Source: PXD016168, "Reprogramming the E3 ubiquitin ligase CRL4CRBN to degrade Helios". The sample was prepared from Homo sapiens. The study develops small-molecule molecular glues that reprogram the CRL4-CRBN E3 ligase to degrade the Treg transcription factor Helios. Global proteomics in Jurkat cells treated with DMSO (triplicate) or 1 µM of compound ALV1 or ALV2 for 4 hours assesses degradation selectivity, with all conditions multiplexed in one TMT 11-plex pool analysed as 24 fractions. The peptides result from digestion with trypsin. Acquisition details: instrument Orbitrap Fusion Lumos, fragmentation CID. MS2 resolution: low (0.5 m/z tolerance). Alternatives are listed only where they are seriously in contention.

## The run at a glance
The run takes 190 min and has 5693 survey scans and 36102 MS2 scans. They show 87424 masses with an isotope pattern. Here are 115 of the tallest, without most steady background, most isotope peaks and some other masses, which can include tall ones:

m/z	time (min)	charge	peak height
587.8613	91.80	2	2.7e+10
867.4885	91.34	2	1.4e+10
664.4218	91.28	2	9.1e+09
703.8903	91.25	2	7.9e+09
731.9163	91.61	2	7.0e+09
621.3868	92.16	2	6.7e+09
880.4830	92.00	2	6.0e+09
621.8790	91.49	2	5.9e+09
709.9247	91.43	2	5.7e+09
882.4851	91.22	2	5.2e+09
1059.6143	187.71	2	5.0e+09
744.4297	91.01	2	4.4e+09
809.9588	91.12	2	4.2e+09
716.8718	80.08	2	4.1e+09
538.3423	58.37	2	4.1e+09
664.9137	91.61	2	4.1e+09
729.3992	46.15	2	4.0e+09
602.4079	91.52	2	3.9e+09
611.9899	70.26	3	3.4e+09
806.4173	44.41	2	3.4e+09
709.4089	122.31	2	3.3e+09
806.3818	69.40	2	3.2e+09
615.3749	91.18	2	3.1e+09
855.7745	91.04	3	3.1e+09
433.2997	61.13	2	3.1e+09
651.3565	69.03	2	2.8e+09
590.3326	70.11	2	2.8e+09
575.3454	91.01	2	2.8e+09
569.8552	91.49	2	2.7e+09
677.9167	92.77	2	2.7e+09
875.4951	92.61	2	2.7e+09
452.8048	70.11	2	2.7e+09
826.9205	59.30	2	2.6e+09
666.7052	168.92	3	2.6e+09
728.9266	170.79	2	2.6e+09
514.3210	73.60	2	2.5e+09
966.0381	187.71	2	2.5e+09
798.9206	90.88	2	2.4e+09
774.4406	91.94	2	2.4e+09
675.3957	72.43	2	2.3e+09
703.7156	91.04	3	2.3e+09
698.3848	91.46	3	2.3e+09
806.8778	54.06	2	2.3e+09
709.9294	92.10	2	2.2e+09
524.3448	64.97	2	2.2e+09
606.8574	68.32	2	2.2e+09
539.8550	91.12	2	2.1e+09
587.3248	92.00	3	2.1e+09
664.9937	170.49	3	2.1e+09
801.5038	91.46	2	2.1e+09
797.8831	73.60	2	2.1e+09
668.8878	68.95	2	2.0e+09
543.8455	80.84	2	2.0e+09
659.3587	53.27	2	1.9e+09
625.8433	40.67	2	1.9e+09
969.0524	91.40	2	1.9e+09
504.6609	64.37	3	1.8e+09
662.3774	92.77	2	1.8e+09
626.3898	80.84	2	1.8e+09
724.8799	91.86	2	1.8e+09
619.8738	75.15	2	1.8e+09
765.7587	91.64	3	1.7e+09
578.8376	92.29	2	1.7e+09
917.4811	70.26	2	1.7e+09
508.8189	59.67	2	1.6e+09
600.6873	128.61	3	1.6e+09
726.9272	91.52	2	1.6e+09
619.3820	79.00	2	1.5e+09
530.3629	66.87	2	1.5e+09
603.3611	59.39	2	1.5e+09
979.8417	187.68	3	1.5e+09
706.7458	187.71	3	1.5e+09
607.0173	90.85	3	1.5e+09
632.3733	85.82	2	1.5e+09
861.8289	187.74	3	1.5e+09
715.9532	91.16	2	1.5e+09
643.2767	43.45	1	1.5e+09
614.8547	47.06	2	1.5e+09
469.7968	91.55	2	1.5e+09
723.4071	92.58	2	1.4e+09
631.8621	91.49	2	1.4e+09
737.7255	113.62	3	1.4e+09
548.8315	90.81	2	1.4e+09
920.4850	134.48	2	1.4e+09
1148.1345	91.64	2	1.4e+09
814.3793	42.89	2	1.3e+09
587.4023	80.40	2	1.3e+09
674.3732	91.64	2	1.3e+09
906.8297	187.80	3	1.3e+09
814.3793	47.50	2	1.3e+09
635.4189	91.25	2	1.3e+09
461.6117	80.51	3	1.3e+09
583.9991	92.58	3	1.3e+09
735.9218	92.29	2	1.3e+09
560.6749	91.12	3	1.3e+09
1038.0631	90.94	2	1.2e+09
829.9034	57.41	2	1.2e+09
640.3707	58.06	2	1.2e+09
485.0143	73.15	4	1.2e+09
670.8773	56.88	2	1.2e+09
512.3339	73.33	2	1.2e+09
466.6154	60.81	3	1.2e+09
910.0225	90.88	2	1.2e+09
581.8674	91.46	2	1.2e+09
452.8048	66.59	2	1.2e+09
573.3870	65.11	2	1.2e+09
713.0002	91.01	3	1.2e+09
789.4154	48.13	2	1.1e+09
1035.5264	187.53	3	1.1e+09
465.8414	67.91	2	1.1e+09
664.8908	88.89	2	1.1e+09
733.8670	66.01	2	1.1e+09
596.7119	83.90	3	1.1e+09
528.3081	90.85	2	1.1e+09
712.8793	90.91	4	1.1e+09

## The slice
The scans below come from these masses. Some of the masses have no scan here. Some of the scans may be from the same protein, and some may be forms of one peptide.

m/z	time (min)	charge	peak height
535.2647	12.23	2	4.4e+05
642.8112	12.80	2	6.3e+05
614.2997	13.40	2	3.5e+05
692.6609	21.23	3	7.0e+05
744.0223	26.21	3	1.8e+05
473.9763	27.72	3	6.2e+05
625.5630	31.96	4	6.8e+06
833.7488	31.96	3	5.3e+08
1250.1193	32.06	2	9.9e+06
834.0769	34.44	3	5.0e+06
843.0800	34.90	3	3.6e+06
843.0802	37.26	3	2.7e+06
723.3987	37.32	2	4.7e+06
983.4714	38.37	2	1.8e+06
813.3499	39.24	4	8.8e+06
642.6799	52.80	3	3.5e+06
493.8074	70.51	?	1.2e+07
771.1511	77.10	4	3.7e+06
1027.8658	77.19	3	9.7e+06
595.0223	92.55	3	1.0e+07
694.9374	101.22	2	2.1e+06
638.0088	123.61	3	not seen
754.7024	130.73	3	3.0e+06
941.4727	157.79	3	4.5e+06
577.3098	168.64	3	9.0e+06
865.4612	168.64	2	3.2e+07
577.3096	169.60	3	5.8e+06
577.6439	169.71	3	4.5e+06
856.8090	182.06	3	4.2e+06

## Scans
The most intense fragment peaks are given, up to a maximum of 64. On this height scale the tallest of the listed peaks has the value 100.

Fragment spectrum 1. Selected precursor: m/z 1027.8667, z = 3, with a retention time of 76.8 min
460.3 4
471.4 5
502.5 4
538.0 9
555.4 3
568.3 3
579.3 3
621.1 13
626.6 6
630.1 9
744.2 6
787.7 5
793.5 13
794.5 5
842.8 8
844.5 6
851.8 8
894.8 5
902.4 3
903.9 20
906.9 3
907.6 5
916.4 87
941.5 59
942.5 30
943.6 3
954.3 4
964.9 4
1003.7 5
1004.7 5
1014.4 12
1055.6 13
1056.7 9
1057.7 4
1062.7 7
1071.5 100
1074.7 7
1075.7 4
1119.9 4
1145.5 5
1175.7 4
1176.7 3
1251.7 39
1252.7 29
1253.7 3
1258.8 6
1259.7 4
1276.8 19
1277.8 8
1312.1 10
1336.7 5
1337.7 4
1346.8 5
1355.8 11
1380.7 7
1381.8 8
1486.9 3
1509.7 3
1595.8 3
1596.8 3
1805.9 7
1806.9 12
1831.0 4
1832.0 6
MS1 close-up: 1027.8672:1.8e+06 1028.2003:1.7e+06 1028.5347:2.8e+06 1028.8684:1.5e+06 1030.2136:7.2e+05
Peak labels:
m/z 460.3: y4+
m/z 844.5: y8+
m/z 941.5: y9+ +P
m/z 471.4: y9++
m/z 1055.6: y10+ +N
m/z 1251.7: y12+ +PV
m/z 1380.7: y13+ +E
m/z 1595.8: y15+ +SQ
m/z 1805.9: y17+ +PL
m/z 903.9: y17++
m/z 954.3: y18++ +T
m/z 1004.7: y19++ +T
m/z 568.3: b4+
m/z 793.5: b6+ +PQ
m/z 1003.7: b8+ +PL
m/z 1074.7: b9+ +A
m/z 538.0: b9++
m/z 1175.7: b10+ +T
m/z 1276.8: b11+ +T
m/z 1486.9: b13+ +PL
m/z 1831.0: b16+ +SQE
m/z 916.4: b16++
m/z 1014.4: b18++ +PV
m/z 1071.5: b19++ +N
m/z 1312.1: b24++
m/z 1258.8: b11-H2O+
m/z 630.1: b11-H2O++
m/z 794.5: b6+ isotope
m/z 942.5: y9+ isotope
m/z 1056.7: y10+ isotope
m/z 1075.7: b9+ isotope
m/z 1176.7: b10+ isotope
m/z 1252.7: y12+ isotope
m/z 1277.8: b11+ isotope
m/z 1381.8: y13+ isotope
m/z 1596.8: y15+ isotope
Call: (tmt)-HGGSPQPLATTPLSQEPVNPPSEASPTR
Certainty: 99%

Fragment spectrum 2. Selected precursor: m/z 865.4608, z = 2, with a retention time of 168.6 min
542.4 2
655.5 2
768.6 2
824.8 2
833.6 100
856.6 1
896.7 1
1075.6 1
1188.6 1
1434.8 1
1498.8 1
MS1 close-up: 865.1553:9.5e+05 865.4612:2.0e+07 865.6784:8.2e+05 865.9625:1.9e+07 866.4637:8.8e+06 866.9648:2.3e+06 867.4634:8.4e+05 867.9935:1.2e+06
Peak labels:
m/z 1075.6: y8+
m/z 542.4: b3+ +(tmt)-ALQ
m/z 655.5: b4+ +L
m/z 768.6: b5+ +L
m/z 896.7: b6+ +Q
m/z 1498.8: b10+
Call: (tmt)-ALQLLQM(ox)YYEGR
Certainty: 90%

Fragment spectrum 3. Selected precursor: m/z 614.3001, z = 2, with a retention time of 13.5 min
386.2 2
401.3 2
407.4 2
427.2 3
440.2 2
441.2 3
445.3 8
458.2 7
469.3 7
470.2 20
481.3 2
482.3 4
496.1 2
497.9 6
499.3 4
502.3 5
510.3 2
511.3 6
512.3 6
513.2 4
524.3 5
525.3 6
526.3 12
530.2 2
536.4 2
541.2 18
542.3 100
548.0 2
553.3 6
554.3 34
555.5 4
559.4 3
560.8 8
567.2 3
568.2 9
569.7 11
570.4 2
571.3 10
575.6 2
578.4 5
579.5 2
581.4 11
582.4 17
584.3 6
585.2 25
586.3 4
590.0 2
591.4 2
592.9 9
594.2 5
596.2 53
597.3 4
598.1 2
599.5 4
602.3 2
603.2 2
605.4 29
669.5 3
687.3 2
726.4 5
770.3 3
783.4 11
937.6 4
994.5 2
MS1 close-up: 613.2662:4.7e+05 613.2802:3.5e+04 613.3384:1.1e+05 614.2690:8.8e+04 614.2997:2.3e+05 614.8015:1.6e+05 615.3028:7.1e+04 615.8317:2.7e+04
Peak labels:
m/z 445.3: y6+
m/z 502.3: y7+ +G
m/z 770.3: y11+
m/z 401.3: b3+ +(tmt)-GGG
m/z 458.2: b4+ +G
m/z 669.5: b7+ +PGG
m/z 726.4: b8+ +G
m/z 783.4: b9+ +G
m/z 937.6: b11+ +PG
m/z 427.2: y6-H2O+
m/z 541.2: y8-H2O+
m/z 594.2: b6-H2O+
m/z 584.3: a6+
m/z 605.4: prec-H2O++
Call: (tmt)-GGGGPGGGGPGGGSA
Certainty: 99%

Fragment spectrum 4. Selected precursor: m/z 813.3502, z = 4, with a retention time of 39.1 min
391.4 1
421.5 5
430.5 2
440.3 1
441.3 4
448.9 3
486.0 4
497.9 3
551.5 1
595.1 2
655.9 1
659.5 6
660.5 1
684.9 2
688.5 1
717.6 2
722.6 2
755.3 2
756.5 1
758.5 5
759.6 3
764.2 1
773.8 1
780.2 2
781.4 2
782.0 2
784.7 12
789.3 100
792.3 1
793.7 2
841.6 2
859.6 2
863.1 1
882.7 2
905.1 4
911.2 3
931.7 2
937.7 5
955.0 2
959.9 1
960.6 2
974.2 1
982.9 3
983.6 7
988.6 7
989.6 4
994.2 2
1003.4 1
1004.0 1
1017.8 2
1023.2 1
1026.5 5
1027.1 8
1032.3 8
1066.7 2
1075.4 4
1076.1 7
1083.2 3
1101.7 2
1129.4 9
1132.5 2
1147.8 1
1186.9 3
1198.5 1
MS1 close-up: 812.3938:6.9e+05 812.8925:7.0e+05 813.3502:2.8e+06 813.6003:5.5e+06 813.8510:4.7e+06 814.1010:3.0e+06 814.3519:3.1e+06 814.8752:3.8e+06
Peak labels:
m/z 441.3: y3+ +HER
m/z 497.9: y7++
m/z 1075.4: y18++
m/z 659.5: b5+
m/z 758.5: b6+ +V
m/z 859.6: b7+ +T
m/z 988.6: b8+ +E
m/z 1129.4: b20++
m/z 1186.9: b21++ +D
m/z 448.9: y7-H3PO4++
m/z 911.2: y15-H3PO4++
m/z 982.9: y17-H3PO4++
m/z 1083.2: y19-H3PO4++
m/z 789.3: prec-H3PO4++++
m/z 660.5: b5+ isotope
m/z 759.6: b6+ isotope
m/z 989.6: b8+ isotope
Call: (tmt)-VGGSEVTELSGSGHDSSYYDDRS(ph)DHER
Certainty: 80%

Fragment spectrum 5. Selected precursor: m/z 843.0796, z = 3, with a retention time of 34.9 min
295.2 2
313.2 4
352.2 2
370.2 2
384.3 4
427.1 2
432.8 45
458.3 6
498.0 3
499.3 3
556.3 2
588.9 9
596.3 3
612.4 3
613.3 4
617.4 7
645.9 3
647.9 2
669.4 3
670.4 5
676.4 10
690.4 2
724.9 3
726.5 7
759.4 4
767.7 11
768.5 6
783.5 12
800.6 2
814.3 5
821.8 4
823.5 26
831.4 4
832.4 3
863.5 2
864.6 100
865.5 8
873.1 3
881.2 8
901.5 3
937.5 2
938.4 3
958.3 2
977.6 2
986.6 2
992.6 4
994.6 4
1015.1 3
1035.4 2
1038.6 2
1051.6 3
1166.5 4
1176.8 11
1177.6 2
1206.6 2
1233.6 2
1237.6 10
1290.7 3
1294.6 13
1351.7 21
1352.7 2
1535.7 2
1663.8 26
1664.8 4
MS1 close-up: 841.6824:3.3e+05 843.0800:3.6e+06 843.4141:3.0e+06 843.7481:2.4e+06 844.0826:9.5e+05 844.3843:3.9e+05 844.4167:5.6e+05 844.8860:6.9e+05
Compared with scan 3, this peptide measures about 1299.63 Da heavier. Shared peaks include scan 3's b4+, b7+, b8+, b9+ and b11+.
Peak labels:
m/z 499.3: y5+
m/z 556.3: y6+ +G
m/z 613.3: y7+ +G
m/z 670.4: y8+ +G
m/z 864.6: y10+ +PP
m/z 432.8: y10++
m/z 992.6: y11+ +Q
m/z 588.9: y13++ +PS
m/z 1233.6: y14+ +G
m/z 617.4: y14++
m/z 1290.7: y15+ +G
m/z 645.9: y15++
m/z 767.7: y18++ +GS(fo)A
m/z 873.1: y21++ +PGG
m/z 901.5: y22++ +G
m/z 458.3: b4+
m/z 612.4: b6+ +PG
m/z 669.4: b7+ +G
m/z 726.5: b8+ +G
m/z 783.5: b9+ +G
m/z 937.5: b11+ +PG
m/z 994.6: b12+ +G
m/z 1051.6: b13+ +G
m/z 1166.5: b14+ +S(fo)
m/z 1237.6: b15+ +A
m/z 1294.6: b16+ +G
m/z 1351.7: b17+ +G
m/z 676.4: b17++
m/z 724.9: b18++ +P
m/z 1535.7: b19+ +S
m/z 1663.8: b20+ +Q
m/z 986.6: b24++
m/z 1015.1: b25++ +G
m/z 596.3: y7-NH3+
m/z 823.5: b20-H2O++
m/z 1176.8: y13+ or b29++
m/z 865.5: y10+ isotope
m/z 1352.7: b17+ isotope
m/z 1664.8: b20+ isotope
Call: (tmt)-GGGGPGGGGPGGGS(fo)AGGPSQPPGGGGPGIR
Certainty: 90%

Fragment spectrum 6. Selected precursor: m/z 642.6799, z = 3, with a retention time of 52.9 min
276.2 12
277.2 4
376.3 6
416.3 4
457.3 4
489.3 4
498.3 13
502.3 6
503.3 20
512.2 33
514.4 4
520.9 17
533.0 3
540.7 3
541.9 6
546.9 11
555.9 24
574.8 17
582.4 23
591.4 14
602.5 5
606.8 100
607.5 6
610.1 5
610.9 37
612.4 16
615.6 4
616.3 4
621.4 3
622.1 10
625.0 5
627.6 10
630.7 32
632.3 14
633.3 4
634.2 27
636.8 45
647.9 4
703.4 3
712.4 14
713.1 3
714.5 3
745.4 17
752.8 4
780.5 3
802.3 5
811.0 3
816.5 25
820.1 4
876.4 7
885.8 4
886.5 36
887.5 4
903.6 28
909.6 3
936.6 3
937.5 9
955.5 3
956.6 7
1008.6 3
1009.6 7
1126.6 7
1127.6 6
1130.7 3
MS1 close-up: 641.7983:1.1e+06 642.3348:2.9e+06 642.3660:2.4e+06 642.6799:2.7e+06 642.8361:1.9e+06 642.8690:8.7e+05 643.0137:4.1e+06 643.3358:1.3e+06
Peak labels:
m/z 416.3: y3+ +QIR
m/z 503.3: y4+ +S
m/z 632.3: y5+ +E
m/z 745.4: y6+ +L
m/z 816.5: y7+ +A
m/z 903.6: y8+ +S
m/z 520.9: y9++ +H
m/z 606.8: y11++ +GD
m/z 457.3: b3+ +(tmt)-GAV
m/z 514.4: b4+ +G
m/z 627.6: b5+ +L
m/z 714.5: b6+ +S
m/z 886.5: b8+ +GD
m/z 512.2: b9++ +H
m/z 555.9: b10++ +S
m/z 591.4: b11++ +A
m/z 647.9: b12++ +L
m/z 712.4: b13++ +E
m/z 820.1: b15++ +SQ
m/z 876.4: b16++ +I
m/z 546.9: b10-H2O++
m/z 582.4: b11-H2O++
m/z 636.8: prec-H2O+++
m/z 633.3: y5+ isotope
m/z 887.5: b8+ isotope
Call: (tmt)-GAVGLSGDHSALESQIR
Certainty: 99%

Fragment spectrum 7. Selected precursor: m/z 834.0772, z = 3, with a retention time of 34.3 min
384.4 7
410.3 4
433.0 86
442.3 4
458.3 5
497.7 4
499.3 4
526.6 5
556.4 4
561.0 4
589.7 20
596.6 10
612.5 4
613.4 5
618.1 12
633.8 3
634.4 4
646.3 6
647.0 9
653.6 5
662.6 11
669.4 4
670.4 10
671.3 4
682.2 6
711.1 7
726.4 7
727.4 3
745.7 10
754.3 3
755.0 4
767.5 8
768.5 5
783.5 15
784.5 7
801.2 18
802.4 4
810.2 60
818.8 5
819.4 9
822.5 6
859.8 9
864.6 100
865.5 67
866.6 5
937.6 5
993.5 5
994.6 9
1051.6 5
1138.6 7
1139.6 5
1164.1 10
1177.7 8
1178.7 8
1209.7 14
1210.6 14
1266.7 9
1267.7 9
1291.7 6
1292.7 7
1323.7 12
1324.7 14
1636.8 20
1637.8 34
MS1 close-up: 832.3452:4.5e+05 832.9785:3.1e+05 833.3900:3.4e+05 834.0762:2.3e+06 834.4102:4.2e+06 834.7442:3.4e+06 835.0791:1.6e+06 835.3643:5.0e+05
Relative to scan 5, the neutral mass is about 27.01 Da lighter. Recurring here: that scan's b13+, y5+, y6+, y7+, y8+, y10+, y10++ and y15++. Moved by the same mass, divided by the ion's charge: scan 5's b17++ to 662.6, b18++ to 711.1, b20+ to 1636.8, y21++ to 859.8.
Peak labels:
m/z 442.3: y4+
m/z 499.3: y5+ +G
m/z 556.4: y6+ +G
m/z 613.4: y7+ +G
m/z 670.4: y8+ +G
m/z 767.5: y9+ +P
m/z 864.6: y10+ +P
m/z 433.0: y10++
m/z 993.5: y11+ +Q(deam)
m/z 1177.7: y13+ +PS
m/z 589.7: y13++
m/z 618.1: y14++ +G
m/z 1291.7: y15+ +G
m/z 646.3: y15++
m/z 859.8: y21++
m/z 458.3: b4+
m/z 612.5: b6+ +PG
m/z 669.4: b7+ +G
m/z 726.4: b8+ +G
m/z 783.5: b9+ +G
m/z 937.6: b11+ +PG
m/z 994.6: b12+ +G
m/z 1051.6: b13+ +G
m/z 1138.6: b14+ +S
m/z 1209.7: b15+ +A
m/z 1266.7: b16+ +G
m/z 633.8: b16++
m/z 1323.7: b17+ +G
m/z 662.6: b17++
m/z 711.1: b18++ +P
m/z 1636.8: b20+ +SQ(deam)
m/z 596.6: b15-H2O++
m/z 745.7: b19-H2O++ or y18-NH3++
m/z 671.3: y8+ isotope
m/z 727.4: b8+ isotope
m/z 768.5: y9+ isotope
m/z 784.5: b9+ isotope
m/z 865.5: y10+ isotope
m/z 1139.6: b14+ isotope
m/z 1178.7: y13+ isotope
Call: (tmt)-GGGGPGGGGPGGGSAGGPSQ(deam)PPGGGGPGIR
Certainty: 95%

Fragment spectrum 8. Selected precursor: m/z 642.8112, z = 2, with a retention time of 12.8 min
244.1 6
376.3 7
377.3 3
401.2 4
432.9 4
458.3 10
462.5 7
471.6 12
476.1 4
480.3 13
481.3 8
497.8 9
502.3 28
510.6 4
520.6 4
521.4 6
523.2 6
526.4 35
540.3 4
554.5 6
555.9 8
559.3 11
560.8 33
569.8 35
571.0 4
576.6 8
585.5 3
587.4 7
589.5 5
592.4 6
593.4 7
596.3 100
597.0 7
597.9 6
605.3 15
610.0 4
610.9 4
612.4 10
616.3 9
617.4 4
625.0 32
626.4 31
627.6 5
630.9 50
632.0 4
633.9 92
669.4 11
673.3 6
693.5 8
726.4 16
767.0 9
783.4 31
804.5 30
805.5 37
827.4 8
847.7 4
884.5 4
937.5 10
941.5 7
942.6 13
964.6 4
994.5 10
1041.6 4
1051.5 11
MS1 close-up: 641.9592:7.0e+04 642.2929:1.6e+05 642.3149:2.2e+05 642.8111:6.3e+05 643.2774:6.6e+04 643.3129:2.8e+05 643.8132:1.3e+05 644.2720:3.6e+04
Compared with scan 3, the neutral mass is about 57.02 Da heavier. Shared peaks include that scan's b3+, b4+, b7+, b8+, b9+ and b11+. Shifted by that mass: scan 3's y6+ to 502.3 (y7+ here), y7+ to 559.3 (y8+ here), y11+ to 827.4 (y12+ here).
Peak labels:
m/z 502.3: y7+
m/z 559.3: y8+ +G
m/z 616.3: y9+ +G
m/z 673.3: y10+ +G
m/z 827.4: y12+ +PG
m/z 884.5: y13+ +G
m/z 941.5: y14+ +G
m/z 401.2: b3+ +(tmt)-GGG
m/z 458.3: b4+ +G
m/z 612.4: b6+ +PG
m/z 669.4: b7+ +G
m/z 726.4: b8+ +G
m/z 783.4: b9+ +G
m/z 937.5: b11+ +PG
m/z 994.5: b12+ +G
m/z 1051.5: b13+ +G
m/z 633.9: prec-H2O++
m/z 617.4: y9+ isotope
Call: (tmt)-GGGGPGGGGPGGGSAG
Certainty: 99%

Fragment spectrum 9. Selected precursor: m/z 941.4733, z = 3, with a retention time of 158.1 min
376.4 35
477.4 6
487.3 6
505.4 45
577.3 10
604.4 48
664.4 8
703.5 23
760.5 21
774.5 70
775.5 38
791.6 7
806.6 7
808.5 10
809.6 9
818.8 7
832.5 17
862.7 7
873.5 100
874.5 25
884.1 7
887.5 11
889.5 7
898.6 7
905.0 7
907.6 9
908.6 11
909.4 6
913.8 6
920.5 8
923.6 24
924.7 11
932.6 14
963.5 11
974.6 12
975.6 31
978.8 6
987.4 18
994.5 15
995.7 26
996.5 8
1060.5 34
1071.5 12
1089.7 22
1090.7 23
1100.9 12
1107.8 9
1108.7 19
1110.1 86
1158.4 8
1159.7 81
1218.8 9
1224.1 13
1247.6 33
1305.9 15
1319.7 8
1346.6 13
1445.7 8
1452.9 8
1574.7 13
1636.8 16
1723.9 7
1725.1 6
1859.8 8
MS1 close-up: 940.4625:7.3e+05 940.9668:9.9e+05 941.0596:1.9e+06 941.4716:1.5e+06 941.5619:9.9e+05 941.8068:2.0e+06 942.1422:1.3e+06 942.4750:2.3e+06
Peak labels:
m/z 376.4: y1+ +K(tmt)
m/z 505.4: y2+ +E
m/z 604.4: y3+ +V
m/z 703.5: y4+ +V
m/z 832.5: y5+ +E
m/z 963.5: y6+ +M
m/z 975.6: y15++
m/z 760.5: b5+
m/z 873.5: b6+ +L
m/z 1071.5: b8+ +PT
m/z 1859.8: b15+
m/z 1060.5: b17++ +ME
m/z 1110.1: b18++ +V
m/z 1159.7: b19++ +V
m/z 874.5: b6+ isotope
Call: (tmt)-EQN(deam)SALPTSSQDEELMEVVEK(tmt)
Certainty: 65%
Alternative assignments: (tmt)-EQ(deam)NSALPTSSQDEELMEVVEK(tmt) (30%)
Too few site-determining ions to place the modification firmly.

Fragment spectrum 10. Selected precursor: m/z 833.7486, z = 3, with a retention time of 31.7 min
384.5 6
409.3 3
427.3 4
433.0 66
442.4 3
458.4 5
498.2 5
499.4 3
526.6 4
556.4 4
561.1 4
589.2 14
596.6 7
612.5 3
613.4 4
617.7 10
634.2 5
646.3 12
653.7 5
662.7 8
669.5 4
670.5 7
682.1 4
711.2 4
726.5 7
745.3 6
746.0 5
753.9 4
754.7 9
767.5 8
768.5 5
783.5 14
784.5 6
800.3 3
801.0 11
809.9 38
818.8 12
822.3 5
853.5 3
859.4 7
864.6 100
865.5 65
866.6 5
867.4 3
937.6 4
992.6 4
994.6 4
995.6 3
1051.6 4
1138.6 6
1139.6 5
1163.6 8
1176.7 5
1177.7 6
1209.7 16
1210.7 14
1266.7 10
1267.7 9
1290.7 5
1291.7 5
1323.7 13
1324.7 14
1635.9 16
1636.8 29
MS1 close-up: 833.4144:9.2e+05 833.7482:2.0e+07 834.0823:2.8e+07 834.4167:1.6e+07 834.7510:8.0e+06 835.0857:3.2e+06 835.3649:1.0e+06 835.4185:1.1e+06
Relative to scan 7, the neutral mass is about 0.99 Da lighter. Shared peaks include scan 7's y6+, y7+, y8+, y9+, y10+, y10++, y14++ and y15++.
Peak labels:
m/z 442.4: y4+
m/z 556.4: y6+ +GG
m/z 613.4: y7+ +G
m/z 670.5: y8+ +G
m/z 767.5: y9+ +P
m/z 384.5: y9++
m/z 864.6: y10+ +P
m/z 433.0: y10++
m/z 992.6: y11+ +Q
m/z 1176.7: y13+ +PS
m/z 589.2: y13++
m/z 617.7: y14++ +G
m/z 1290.7: y15+ +G
m/z 646.3: y15++
m/z 458.4: b4+
m/z 612.5: b6+ +PG
m/z 669.5: b7+ +G
m/z 726.5: b8+ +G
m/z 783.5: b9+ +G
m/z 937.6: b11+ +PG
m/z 994.6: b12+ +G
m/z 1051.6: b13+ +G
m/z 1138.6: b14+ +S
m/z 1209.7: b15+ +A
m/z 1266.7: b16+ +G
m/z 634.2: b16++
m/z 1323.7: b17+ +G
m/z 662.7: b17++
m/z 754.7: b19++ +PS
m/z 1635.9: b20+ +Q
m/z 818.8: b20++
m/z 768.5: y9+ isotope
m/z 784.5: b9+ isotope
m/z 865.5: y10+ isotope
m/z 995.6: b12+ isotope
m/z 1139.6: b14+ isotope
m/z 1210.7: b15+ isotope
m/z 1267.7: b16+ isotope
m/z 1291.7: y15+ isotope
m/z 1324.7: b17+ isotope
Call: (tmt)-GGGGPGGGGPGGGSAGGPSQPPGGGGPGIR
Certainty: 99%

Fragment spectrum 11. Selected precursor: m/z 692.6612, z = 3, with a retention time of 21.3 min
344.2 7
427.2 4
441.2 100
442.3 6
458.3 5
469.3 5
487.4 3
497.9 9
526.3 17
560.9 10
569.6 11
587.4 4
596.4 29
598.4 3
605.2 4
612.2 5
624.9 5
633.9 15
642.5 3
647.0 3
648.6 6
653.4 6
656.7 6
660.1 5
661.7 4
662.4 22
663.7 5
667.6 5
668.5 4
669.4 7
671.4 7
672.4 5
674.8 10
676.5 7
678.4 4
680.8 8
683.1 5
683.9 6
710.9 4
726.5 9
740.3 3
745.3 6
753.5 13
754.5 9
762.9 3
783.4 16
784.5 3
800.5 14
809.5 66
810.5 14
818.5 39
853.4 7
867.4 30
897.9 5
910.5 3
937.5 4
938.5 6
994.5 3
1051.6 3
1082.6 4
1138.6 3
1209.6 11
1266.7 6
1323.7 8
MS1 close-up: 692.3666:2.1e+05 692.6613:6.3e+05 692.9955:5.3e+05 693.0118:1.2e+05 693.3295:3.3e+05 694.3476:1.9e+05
Relative to scan 10, this peptide measures about 423.26 Da lighter. Shared peaks include that scan's b13+, b14+, b15+, b16+, b16++, b17+, b17++ and b20++. Shifted by that mass: scan 10's y10+ to 441.2 (y6+ here), y13+ to 753.5 (y9+ here), y15+ to 867.4 (y11+ here).
Peak labels:
m/z 441.2: y6+
m/z 753.5: y9+ +PSQ
m/z 810.5: y10+ +G
m/z 867.4: y11+ +G
m/z 938.5: y12+ +A
m/z 1082.6: y14+ +GS
m/z 458.3: b4+
m/z 669.4: b7+ +PGG
m/z 726.5: b8+ +G
m/z 783.4: b9+ +G
m/z 937.5: b11+ +PG
m/z 994.5: b12+ +G
m/z 497.9: b12++
m/z 1051.6: b13+ +G
m/z 526.3: b13++
m/z 1138.6: b14+ +S
m/z 569.6: b14++
m/z 1209.6: b15+ +A
m/z 1266.7: b16+ +G
m/z 633.9: b16++
m/z 1323.7: b17+ +G
m/z 662.4: b17++
m/z 710.9: b18++ +P
m/z 818.5: b20++ +SQ
m/z 560.9: b14-H2O++
m/z 596.4: b15-H2O++
m/z 624.9: b16-H2O++
m/z 809.5: b20-H2O++
m/z 442.3: y6+ isotope
m/z 784.5: b9+ isotope
Call: (tmt)-GGGGPGGGGPGGGSAGGPSQPPGGGG
Certainty: 99%

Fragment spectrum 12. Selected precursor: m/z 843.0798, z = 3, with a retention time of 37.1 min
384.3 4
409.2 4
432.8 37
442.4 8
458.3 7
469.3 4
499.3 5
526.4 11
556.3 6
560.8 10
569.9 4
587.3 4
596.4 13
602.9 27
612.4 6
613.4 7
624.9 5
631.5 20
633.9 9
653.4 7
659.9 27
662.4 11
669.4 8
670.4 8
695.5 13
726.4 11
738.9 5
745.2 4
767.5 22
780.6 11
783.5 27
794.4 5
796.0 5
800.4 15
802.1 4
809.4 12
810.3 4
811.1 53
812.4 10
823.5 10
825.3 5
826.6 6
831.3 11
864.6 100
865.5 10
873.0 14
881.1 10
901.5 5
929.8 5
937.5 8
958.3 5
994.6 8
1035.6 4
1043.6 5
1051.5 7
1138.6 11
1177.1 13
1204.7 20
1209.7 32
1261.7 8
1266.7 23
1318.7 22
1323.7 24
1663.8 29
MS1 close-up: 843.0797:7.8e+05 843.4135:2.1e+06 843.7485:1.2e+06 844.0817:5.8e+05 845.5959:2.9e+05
The same precursor as scan 5, but 2 min later. A modification may sit on another residue here, which would move the fragments between the two sites. Recurring here: scan 5's b20+, y5+, y6+, y7+, y10+, y10++, y21++ and y22++.
Peak labels:
m/z 442.4: y4+
m/z 499.3: y5+ +G
m/z 556.3: y6+ +G
m/z 613.4: y7+ +G
m/z 864.6: y10+ +PPG
m/z 432.8: y10++
m/z 1204.7: y13+ +PS(fo)Q
m/z 602.9: y13++
m/z 1261.7: y14+ +G
m/z 631.5: y14++
m/z 1318.7: y15+ +G
m/z 659.9: y15++
m/z 695.5: y16++ +A
m/z 738.9: y17++ +S
m/z 796.0: y19++ +GG
m/z 873.0: y21++ +PG
m/z 901.5: y22++ +G
m/z 1035.6: y26++
m/z 458.3: b4+
m/z 612.4: b6+ +PG
m/z 669.4: b7+ +G
m/z 726.4: b8+ +G
m/z 783.5: b9+ +G
m/z 937.5: b11+ +PG
m/z 469.3: b11++
m/z 994.6: b12+ +G
m/z 1051.5: b13+ +G
m/z 526.4: b13++
m/z 1138.6: b14+ +S
m/z 569.9: b14++
m/z 1209.7: b15+ +A
m/z 1266.7: b16+ +G
m/z 633.9: b16++
m/z 1323.7: b17+ +G
m/z 662.4: b17++
m/z 1663.8: b20+ +PS(fo)Q
m/z 881.1: b21++ +P
m/z 1043.6: b26++
m/z 1177.1: b29++ +PGI
m/z 624.9: b16-H2O++
m/z 823.5: b20-H2O++
m/z 596.4: y7-NH3+ or b15-H2O++
m/z 767.5: y9+ or y18++
m/z 865.5: y10+ isotope
Call: (tmt)-GGGGPGGGGPGGGSAGGPS(fo)QPPGGGGPGIR
Certainty: 85%

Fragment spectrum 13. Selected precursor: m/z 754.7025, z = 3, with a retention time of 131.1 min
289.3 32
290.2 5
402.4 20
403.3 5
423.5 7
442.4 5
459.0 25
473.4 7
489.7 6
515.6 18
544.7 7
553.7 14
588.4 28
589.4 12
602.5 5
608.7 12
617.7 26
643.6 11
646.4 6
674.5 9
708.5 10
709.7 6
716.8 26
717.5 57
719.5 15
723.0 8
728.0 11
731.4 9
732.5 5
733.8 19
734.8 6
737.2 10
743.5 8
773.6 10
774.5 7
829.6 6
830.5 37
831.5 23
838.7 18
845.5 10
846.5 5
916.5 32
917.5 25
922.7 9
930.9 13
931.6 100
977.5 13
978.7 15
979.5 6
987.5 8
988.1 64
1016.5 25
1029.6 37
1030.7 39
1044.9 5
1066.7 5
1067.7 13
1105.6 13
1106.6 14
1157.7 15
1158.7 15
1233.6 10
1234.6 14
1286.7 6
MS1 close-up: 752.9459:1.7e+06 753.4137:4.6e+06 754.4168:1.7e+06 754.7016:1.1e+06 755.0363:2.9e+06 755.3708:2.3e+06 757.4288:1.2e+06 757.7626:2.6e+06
Peak labels:
m/z 289.3: y3+ +GGR
m/z 402.4: y4+ +L
m/z 588.4: y5+ +W
m/z 773.6: y7+ +GQ
m/z 830.5: y8+ +G
m/z 977.5: y9+ +M(ox)
m/z 1105.6: y10+ +Q
m/z 553.7: y10++
m/z 1233.6: y11+ +Q
m/z 617.7: y11++
m/z 602.5: b3+ +(tmt)-WDA
m/z 731.4: b4+ +E
m/z 845.5: b5+ +N
m/z 916.5: b6+ +A
m/z 1029.6: b7+ +I
m/z 1157.7: b8+ +Q
m/z 643.6: b9++ +Q
m/z 716.8: b10++ +M(ox)
m/z 930.9: b14++
m/z 987.5: b15++ +L
m/z 978.7: b15-H2O++
m/z 403.3: y4+ isotope
m/z 589.4: y5+ isotope
m/z 732.5: b4+ isotope
m/z 831.5: y8+ isotope
m/z 846.5: b5+ isotope
Call: (tmt)-WDAENAIQQM(ox)GGQWLGGR
Certainty: 99%

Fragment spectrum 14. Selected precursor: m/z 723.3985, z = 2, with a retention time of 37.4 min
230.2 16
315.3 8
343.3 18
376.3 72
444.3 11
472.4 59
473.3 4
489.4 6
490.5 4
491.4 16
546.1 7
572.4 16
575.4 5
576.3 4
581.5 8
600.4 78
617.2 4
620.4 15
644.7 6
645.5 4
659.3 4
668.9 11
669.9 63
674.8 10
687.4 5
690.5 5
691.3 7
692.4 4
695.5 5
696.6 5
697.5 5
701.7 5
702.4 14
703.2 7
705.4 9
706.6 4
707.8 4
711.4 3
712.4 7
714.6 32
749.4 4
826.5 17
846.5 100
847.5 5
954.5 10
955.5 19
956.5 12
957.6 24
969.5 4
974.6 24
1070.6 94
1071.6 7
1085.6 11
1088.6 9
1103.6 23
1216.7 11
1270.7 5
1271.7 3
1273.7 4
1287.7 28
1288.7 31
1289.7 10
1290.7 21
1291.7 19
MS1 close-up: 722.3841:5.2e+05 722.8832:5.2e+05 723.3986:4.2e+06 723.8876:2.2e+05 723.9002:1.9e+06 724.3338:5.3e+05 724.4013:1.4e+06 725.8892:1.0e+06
Peak labels:
m/z 376.3: y1+ +K(tmt)
m/z 491.4: y2+ +D
m/z 620.4: y3+ +E
m/z 749.4: y4+ +E
m/z 846.5: y5+ +P
m/z 974.6: y6+ +Q
m/z 1103.6: y7+ +E
m/z 343.3: b1+ +(tmt)-L
m/z 472.4: b2+ +E
m/z 600.4: b3+ +Q
m/z 826.5: b5+ +PE
m/z 955.5: b6+ +E
m/z 1070.6: b7+ +D
m/z 957.6: y6-NH3+
m/z 1085.6: y7-H2O+
m/z 315.3: a1+
m/z 444.3: a2+
m/z 572.4: a3+
m/z 714.6: prec-H2O++
m/z 847.5: y5+ isotope
m/z 1071.6: b7+ isotope
Call: (tmt)-LEQPEEDK(tmt)
Certainty: 99%

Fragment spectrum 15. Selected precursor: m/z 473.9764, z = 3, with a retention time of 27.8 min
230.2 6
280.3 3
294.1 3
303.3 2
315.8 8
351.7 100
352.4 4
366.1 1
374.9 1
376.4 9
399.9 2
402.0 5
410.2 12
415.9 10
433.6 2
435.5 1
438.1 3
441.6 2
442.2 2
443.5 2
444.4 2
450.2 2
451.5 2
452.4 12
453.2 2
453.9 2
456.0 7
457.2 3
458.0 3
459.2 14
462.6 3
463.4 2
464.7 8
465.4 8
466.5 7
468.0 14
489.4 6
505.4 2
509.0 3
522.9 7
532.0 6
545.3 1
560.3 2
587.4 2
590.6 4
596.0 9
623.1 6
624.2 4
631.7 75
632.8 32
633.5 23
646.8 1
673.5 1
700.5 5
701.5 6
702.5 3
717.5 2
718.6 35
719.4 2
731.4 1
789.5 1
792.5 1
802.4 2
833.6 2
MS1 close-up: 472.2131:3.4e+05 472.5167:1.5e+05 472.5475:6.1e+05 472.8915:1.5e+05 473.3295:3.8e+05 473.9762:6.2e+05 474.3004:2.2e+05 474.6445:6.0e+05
Peak labels:
m/z 376.4: y1+ +K(tmt)
m/z 489.4: y2+ +I
m/z 590.6: y3+ +T
m/z 833.6: y6+ +GGE
m/z 701.5: b3+ +(tmt)-K(tmt)GG
m/z 415.9: b4++ +E
m/z 522.9: b6++ +TI
m/z 468.0: prec-H2O+++
m/z 702.5: b3+ isotope
Call: (tmt)-K(tmt)GGETIK(tmt)
Certainty: 75%
Alternative assignments: (tmt)-K(tmt)GGETLK(tmt) (20%)
Leucine and isoleucine cannot be told apart here.

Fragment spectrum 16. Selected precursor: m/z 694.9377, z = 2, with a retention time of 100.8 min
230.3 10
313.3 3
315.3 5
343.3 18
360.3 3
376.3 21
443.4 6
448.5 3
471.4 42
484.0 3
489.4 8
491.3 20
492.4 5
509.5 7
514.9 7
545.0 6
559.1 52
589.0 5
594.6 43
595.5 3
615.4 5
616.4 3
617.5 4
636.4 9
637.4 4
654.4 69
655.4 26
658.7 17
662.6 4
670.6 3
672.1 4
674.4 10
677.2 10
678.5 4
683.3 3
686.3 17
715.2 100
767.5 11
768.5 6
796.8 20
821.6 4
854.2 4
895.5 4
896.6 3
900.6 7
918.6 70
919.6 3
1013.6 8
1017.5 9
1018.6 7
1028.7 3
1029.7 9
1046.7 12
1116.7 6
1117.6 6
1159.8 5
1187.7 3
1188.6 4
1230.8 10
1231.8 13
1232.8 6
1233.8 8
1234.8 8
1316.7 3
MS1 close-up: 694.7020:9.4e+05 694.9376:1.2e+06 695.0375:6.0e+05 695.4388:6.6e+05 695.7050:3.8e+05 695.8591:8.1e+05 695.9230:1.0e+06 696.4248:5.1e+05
Peak labels:
m/z 376.3: y1+ +K(tmt)
m/z 489.4: y2+ +L
m/z 617.5: y3+ +Q
m/z 674.4: y4+ +G
m/z 821.6: y5+ +F
m/z 918.6: y6+ +P
m/z 1046.7: y7+ +Q
m/z 343.3: b1+ +(tmt)-L
m/z 471.4: b2+ +Q
m/z 900.6: b6+
m/z 1013.6: b7+ +L
m/z 1028.7: y7-H2O+
m/z 1029.7: y7-NH3+
m/z 315.3: a1+
m/z 443.4: a2+
m/z 686.3: prec-H2O++
m/z 919.6: y6+ isotope
Call: (tmt)-LQPFGQLK(tmt)
Certainty: 99%

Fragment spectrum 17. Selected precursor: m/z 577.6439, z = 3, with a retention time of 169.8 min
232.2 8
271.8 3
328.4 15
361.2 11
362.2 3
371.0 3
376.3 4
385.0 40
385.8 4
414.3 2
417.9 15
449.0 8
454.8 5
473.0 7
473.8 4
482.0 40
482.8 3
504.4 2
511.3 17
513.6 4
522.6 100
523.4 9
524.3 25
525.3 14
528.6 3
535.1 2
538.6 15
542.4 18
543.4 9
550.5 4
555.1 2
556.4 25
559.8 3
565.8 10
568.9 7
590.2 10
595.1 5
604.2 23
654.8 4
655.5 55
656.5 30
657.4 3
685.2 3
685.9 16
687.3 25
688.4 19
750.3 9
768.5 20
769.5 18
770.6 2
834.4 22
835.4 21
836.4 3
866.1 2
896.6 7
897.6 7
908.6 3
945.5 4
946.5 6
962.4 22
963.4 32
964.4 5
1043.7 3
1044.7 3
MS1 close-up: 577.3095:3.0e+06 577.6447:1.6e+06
Peak labels:
m/z 232.2: y2+ +GR
m/z 361.2: y3+ +E
m/z 524.3: y4+ +Y
m/z 687.3: y5+ +Y
m/z 834.4: y6+ +M(ox)
m/z 417.9: y6++
m/z 962.4: y7+ +Q
m/z 482.0: y7++
m/z 538.6: y8++ +L
m/z 414.3: b2+ +(tmt)-AL
m/z 542.4: b3+ +Q
m/z 655.5: b4+ +L
m/z 328.4: b4++
m/z 768.5: b5+ +L
m/z 385.0: b5++
m/z 896.6: b6+ +Q
m/z 449.0: b6++
m/z 1043.7: b7+ +M(ox)
m/z 522.6: b7++
m/z 604.2: b8++ +Y
m/z 750.3: b10++ +YE
m/z 362.2: y3+ isotope
m/z 656.5: b4+ isotope
Call: (tmt)-ALQLLQM(ox)YYEGR via the M+1 peak
Certainty: 98%

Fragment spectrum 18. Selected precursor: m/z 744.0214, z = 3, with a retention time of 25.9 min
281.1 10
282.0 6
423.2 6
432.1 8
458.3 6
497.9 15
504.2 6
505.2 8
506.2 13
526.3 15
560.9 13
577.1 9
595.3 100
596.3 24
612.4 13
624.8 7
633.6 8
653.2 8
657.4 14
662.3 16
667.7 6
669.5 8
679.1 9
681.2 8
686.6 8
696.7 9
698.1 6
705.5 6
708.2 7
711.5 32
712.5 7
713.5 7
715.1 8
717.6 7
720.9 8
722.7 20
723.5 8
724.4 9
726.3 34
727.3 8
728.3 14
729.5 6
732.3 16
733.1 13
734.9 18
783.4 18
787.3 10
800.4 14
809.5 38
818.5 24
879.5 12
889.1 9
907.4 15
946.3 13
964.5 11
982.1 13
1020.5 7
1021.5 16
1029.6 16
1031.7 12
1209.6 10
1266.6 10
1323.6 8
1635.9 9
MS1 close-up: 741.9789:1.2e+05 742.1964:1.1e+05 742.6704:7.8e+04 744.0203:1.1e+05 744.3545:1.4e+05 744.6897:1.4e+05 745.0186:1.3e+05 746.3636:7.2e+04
Relative to scan 11, the neutral mass is about 154.08 Da heavier. Shared peaks include that scan's b12++, b13++, b15+, b16+, b16++, b17+, b17++ and b20++. Shifted by that mass: scan 11's y6+ to 595.3 (y8+ here), y9+ to 907.4 (y11+ here), y10+ to 964.5 (y12+ here), y11+ to 1021.5 (y13+ here).
Peak labels:
m/z 595.3: y8+
m/z 907.4: y11+ +PSQ
m/z 964.5: y12+ +G
m/z 1021.5: y13+ +G
m/z 458.3: b4+
m/z 612.4: b6+ +PG
m/z 726.3: b8+ +GG
m/z 783.4: b9+ +G
m/z 497.9: b12++ +PGG
m/z 526.3: b13++ +G
m/z 1209.6: b15+ +SA
m/z 1266.6: b16+ +G
m/z 633.6: b16++
m/z 1323.6: b17+ +G
m/z 662.3: b17++
m/z 1635.9: b20+ +PSQ
m/z 818.5: b20++
m/z 1029.6: b26++
m/z 560.9: b14-H2O++
m/z 624.8: b16-H2O++
m/z 809.5: b20-H2O++
m/z 1020.5: b26-H2O++
m/z 596.3: y8+ isotope
m/z 727.3: b8+ isotope
Call: (tmt)-GGGGPGGGGPGGGSAGGPSQPPGGGGPG
Certainty: 90%

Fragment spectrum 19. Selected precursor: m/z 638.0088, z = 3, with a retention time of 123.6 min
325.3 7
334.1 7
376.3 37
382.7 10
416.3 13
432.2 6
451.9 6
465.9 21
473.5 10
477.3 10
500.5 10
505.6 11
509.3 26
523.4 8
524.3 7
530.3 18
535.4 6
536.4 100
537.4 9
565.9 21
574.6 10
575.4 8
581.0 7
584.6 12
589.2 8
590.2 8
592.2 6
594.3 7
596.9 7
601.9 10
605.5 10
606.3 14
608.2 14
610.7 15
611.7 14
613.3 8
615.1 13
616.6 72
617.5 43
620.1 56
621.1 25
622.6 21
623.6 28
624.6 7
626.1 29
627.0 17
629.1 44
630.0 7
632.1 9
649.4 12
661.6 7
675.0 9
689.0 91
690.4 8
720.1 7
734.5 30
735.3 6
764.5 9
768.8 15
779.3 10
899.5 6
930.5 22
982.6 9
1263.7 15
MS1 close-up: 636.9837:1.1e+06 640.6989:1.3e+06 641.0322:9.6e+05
Peak labels:
m/z 376.3: y1+ +K(tmt)
m/z 536.4: y2+ +C(cam)
m/z 649.4: y3+ +I
m/z 325.3: y3++
m/z 764.5: y4+ +D
m/z 982.6: y6+ +SM
m/z 734.5: b4+
m/z 930.5: b6+ +PV
m/z 465.9: b6++
m/z 509.3: b7++ +S
m/z 1263.7: b9+ +MD
m/z 689.0: b10++ +I
m/z 768.8: b11++ +C(cam)
m/z 581.0: y8-H2O++
m/z 500.5: b7-H2O++
m/z 565.9: b8-H2O++
m/z 623.6: b9-H2O++
m/z 537.4: y2+ isotope
m/z 735.3: b4+ isotope
Call: (tmt)-YNINPVSMDIC(cam)K(tmt)
Certainty: 99%

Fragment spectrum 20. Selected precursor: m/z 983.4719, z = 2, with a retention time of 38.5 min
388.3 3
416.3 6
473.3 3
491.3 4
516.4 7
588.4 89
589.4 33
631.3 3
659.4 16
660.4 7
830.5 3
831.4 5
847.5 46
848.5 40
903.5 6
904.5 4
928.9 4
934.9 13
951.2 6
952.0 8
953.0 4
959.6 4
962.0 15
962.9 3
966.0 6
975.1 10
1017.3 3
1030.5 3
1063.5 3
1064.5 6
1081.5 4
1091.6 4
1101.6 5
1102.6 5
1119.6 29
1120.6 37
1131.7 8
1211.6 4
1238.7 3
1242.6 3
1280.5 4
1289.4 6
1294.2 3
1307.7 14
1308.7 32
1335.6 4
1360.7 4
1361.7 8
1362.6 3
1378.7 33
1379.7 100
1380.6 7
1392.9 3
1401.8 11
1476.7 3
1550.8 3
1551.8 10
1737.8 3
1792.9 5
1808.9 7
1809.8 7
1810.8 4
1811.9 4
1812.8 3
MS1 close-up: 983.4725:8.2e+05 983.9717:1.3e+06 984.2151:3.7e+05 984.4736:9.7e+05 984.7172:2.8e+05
Peak labels:
m/z 491.3: y4+
m/z 847.5: y8+
m/z 1063.5: y10+ +SE
m/z 1307.7: y12+ +PF
m/z 1378.7: y13+ +A
m/z 1550.8: y15+ +GD
m/z 416.3: b2+ +(tmt)-GE
m/z 588.4: b4+ +GD
m/z 659.4: b5+ +A
m/z 903.5: b7+ +PF
m/z 1119.6: b9+ +SE
m/z 830.5: y8-NH3+
m/z 959.6: y9-NH3+
m/z 1360.7: y13-H2O+
m/z 1361.7: y13-NH3+
m/z 1476.7: y14-NH3+
m/z 831.4: y16-H2O++
m/z 1101.6: b9-H2O+
m/z 1102.6: b9-NH3+
m/z 388.3: a2+
m/z 631.3: a5+
m/z 1091.6: a9+
m/z 589.4: b4+ isotope
m/z 660.4: b5+ isotope
m/z 904.5: b7+ isotope
m/z 1362.6: y13-NH3+ isotope
Call: (tmt)-GEGDAPFSEPGTTSTQR
Certainty: 90%

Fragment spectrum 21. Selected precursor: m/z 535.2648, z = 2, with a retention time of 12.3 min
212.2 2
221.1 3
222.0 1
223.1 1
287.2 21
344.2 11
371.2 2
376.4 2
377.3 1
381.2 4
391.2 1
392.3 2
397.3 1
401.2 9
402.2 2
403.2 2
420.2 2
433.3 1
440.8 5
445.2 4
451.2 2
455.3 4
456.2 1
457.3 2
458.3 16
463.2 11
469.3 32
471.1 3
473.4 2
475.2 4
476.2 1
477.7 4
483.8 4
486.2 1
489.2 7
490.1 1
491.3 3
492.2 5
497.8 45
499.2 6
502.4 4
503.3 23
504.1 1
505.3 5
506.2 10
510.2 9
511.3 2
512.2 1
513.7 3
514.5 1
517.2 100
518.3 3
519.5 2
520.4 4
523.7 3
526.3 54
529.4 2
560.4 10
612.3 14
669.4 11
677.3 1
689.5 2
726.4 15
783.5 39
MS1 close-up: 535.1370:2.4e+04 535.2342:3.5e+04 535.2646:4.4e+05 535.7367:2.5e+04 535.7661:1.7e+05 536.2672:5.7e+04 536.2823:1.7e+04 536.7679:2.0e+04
Peak labels:
m/z 287.2: y4+ or b1+
m/z 344.2: y5+ or b2+
m/z 401.2: y6+ or b3+
m/z 458.3: y7+ or b4+
m/z 612.3: y9+ or b6+
m/z 669.4: y10+ or b7+
m/z 726.4: y11+ or b8+
m/z 783.5: b9+ or y12+
m/z 526.3: prec-H2O++
Call: (tmt)-GGGGPGGGGPGGG
Certainty: 99%

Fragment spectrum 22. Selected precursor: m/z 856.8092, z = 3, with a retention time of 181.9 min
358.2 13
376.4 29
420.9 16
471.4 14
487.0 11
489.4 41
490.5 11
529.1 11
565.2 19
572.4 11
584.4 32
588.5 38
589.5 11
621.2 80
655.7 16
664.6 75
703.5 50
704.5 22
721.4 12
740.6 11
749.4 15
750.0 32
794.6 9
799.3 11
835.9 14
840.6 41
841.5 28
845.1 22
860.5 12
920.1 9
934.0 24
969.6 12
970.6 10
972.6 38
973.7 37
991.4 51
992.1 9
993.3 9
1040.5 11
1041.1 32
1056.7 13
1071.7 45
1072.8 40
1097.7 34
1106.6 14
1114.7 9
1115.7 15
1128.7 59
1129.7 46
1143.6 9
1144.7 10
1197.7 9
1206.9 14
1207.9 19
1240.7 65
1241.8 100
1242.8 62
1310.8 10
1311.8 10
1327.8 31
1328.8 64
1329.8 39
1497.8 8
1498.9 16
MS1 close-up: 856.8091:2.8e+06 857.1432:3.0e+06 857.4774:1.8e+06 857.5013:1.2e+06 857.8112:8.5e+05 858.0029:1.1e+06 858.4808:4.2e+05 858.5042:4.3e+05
Peak labels:
m/z 376.4: y1+ +K(tmt)
m/z 489.4: y2+ +L
m/z 588.5: y3+ +V
m/z 703.5: y4+ +D
m/z 840.6: y5+ +H
m/z 420.9: y5++
m/z 969.6: y6+ +E
m/z 1056.7: y7+ +S
m/z 529.1: y7++
m/z 1143.6: y8+ +S
m/z 572.4: y8++
m/z 1240.7: y9+ +P
m/z 621.2: y9++
m/z 1327.8: y10+ +S
m/z 664.6: y10++
m/z 1497.8: y12+ +GI
m/z 749.4: y12++
m/z 799.3: y13++ +V
m/z 993.3: y16++ +C(cam)DL
m/z 471.4: b2+ +(tmt)-QL
m/z 584.4: b3+ +L
m/z 972.6: b6+ +C(cam)DL
m/z 487.0: b6++
m/z 1071.7: b7+ +V
m/z 1128.7: b8+ +G
m/z 1241.8: b9+ +I
m/z 1328.8: b10+ +S
m/z 991.4: b16++
m/z 740.6: y12-H2O++
m/z 1311.8: b10-NH3+
m/z 358.2: b1+ or y1-H2O+
m/z 1310.8: b10-H2O+ or y10-NH3+
m/z 490.5: y2+ isotope
m/z 589.5: y3+ isotope
m/z 704.5: y4+ isotope
m/z 1129.7: b8+ isotope
m/z 1242.8: b9+ isotope
m/z 1329.8: b10+ isotope
Call: (tmt)-QLLC(cam)DLVGISPSSEHDVLK(tmt)
Certainty: 99%

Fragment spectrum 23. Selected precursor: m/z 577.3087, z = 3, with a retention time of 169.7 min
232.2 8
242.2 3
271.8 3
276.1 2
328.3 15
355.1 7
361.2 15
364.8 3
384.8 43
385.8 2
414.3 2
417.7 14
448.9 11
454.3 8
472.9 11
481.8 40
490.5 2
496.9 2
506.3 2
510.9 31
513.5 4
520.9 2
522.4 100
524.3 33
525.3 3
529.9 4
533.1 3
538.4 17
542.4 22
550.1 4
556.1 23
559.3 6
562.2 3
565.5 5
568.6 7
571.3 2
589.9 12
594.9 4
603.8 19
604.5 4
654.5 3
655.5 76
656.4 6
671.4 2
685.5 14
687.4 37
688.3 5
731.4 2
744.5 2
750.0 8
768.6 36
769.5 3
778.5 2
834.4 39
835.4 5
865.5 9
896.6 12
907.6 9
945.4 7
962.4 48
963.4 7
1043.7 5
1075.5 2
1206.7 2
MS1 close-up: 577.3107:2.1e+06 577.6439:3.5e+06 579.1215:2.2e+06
The same neutral mass as scan 2, in a different charge state. Recurring here: scan 2's b3+, b4+, b5+, b6+ and y8+.
Peak labels:
m/z 232.2: y2+ +GR
m/z 361.2: y3+ +E
m/z 524.3: y4+ +Y
m/z 687.4: y5+ +Y
m/z 834.4: y6+ +M(ox)
m/z 417.7: y6++
m/z 962.4: y7+ +Q
m/z 481.8: y7++
m/z 1075.5: y8+ +L
m/z 538.4: y8++
m/z 414.3: b2+ +(tmt)-AL
m/z 542.4: b3+ +Q
m/z 655.5: b4+ +L
m/z 328.3: b4++
m/z 768.6: b5+ +L
m/z 384.8: b5++
m/z 896.6: b6+ +Q
m/z 448.9: b6++
m/z 1043.7: b7+ +M(ox)
m/z 522.4: b7++
m/z 1206.7: b8+ +Y
m/z 603.8: b8++
m/z 685.5: b9++ +Y
m/z 750.0: b10++ +E
m/z 945.4: y7-NH3+
m/z 472.9: y7-H2O++
m/z 513.5: b7-H2O++
m/z 656.4: b4+ isotope
m/z 688.3: y5+ isotope
m/z 835.4: y6+ isotope
m/z 963.4: y7+ isotope
Call: (tmt)-ALQLLQM(ox)YYEGR
Certainty: 99%

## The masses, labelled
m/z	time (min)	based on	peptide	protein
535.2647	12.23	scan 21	(tmt)-GGGGPGGGGPGGG	KHSRP
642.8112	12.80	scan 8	(tmt)-GGGGPGGGGPGGGSAG	KHSRP
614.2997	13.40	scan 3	(tmt)-GGGGPGGGGPGGGSA	KHSRP
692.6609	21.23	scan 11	(tmt)-GGGGPGGGGPGGGSAGGPSQPPGGGG	KHSRP
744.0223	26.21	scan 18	(tmt)-GGGGPGGGGPGGGSAGGPSQPPGGGGPG	KHSRP
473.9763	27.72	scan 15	(tmt)-K(tmt)GGETIK(tmt) (I or L uncertain)	KHSRP (or a close relative)
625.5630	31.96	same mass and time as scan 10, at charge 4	(tmt)-GGGGPGGGGPGGGSAGGPSQPPGGGGPGIR	KHSRP
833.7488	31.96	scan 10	(tmt)-GGGGPGGGGPGGGSAGGPSQPPGGGGPGIR	KHSRP
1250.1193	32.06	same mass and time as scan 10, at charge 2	(tmt)-GGGGPGGGGPGGGSAGGPSQPPGGGGPGIR	KHSRP
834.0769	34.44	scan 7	(tmt)-GGGGPGGGGPGGGSAGGPSQ(deam)PPGGGGPGIR	KHSRP
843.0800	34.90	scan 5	(tmt)-GGGGPGGGGPGGGS(fo)AGGPSQPPGGGGPGIR	KHSRP
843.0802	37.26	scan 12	(tmt)-GGGGPGGGGPGGGSAGGPS(fo)QPPGGGGPGIR	KHSRP
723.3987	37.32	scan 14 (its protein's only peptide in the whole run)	(tmt)-LEQPEEDK(tmt)	MLLT6 (rests on one peptide)
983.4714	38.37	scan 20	(tmt)-GEGDAPFSEPGTTSTQR	SRRM2
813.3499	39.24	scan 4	(tmt)-VGGSEVTELSGSGHDSSYYDDRS(ph)DHER (uncertain)	BRD9, if the peptide is right
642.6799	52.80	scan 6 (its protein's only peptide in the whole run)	(tmt)-GAVGLSGDHSALESQIR	SYNE1 (rests on one peptide)
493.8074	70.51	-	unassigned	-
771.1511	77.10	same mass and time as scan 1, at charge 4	(tmt)-HGGSPQPLATTPLSQEPVNPPSEASPTR	SRRM2
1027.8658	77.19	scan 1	(tmt)-HGGSPQPLATTPLSQEPVNPPSEASPTR	SRRM2
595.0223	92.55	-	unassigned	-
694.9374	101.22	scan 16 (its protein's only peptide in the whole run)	(tmt)-LQPFGQLK(tmt)	GPATCH3 (rests on one peptide)
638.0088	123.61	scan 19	(tmt)-YNINPVSMDIC(cam)K(tmt)	AASS
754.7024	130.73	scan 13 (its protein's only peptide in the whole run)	(tmt)-WDAENAIQQM(ox)GGQWLGGR	TIA1 (rests on one peptide)
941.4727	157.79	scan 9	(tmt)-EQN(deam)SALPTSSQDEELMEVVEK(tmt) (site uncertain)	SRRM2
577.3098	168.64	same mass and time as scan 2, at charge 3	(tmt)-ALQLLQM(ox)YYEGR	NAT10
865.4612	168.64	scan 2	(tmt)-ALQLLQM(ox)YYEGR	NAT10
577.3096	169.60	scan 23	(tmt)-ALQLLQM(ox)YYEGR	NAT10
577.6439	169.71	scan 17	(tmt)-ALQLLQM(ox)YYEGR via the M+1 peak	NAT10
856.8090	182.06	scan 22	(tmt)-QLLC(cam)DLVGISPSSEHDVLK(tmt)	AASS

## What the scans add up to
- Scans 1, 9 and 20: 3 peptides of Serine/arginine repetitive matrix protein 2 (SRRM2, Q9UQ35). These scans cover residues 304-320, 374-401 and 1224-1244 of its 2752 residues.
- Scans 3, 5, 7, 8, 10, 11, 12, 15, 18 and 21: 7 peptides of Far upstream element-binding protein 2 (KHSRP, Q92945). These scans cover residues 41-70 and 251-257 of its 711 residues. 1 of the peptides could also come from a close relative.
- Scans 19 and 22: 2 peptides of Alpha-aminoadipic semialdehyde synthase, mitochondrial (AASS, Q9UDR5). These scans cover residues 524-535 and 762-780 of its 926 residues.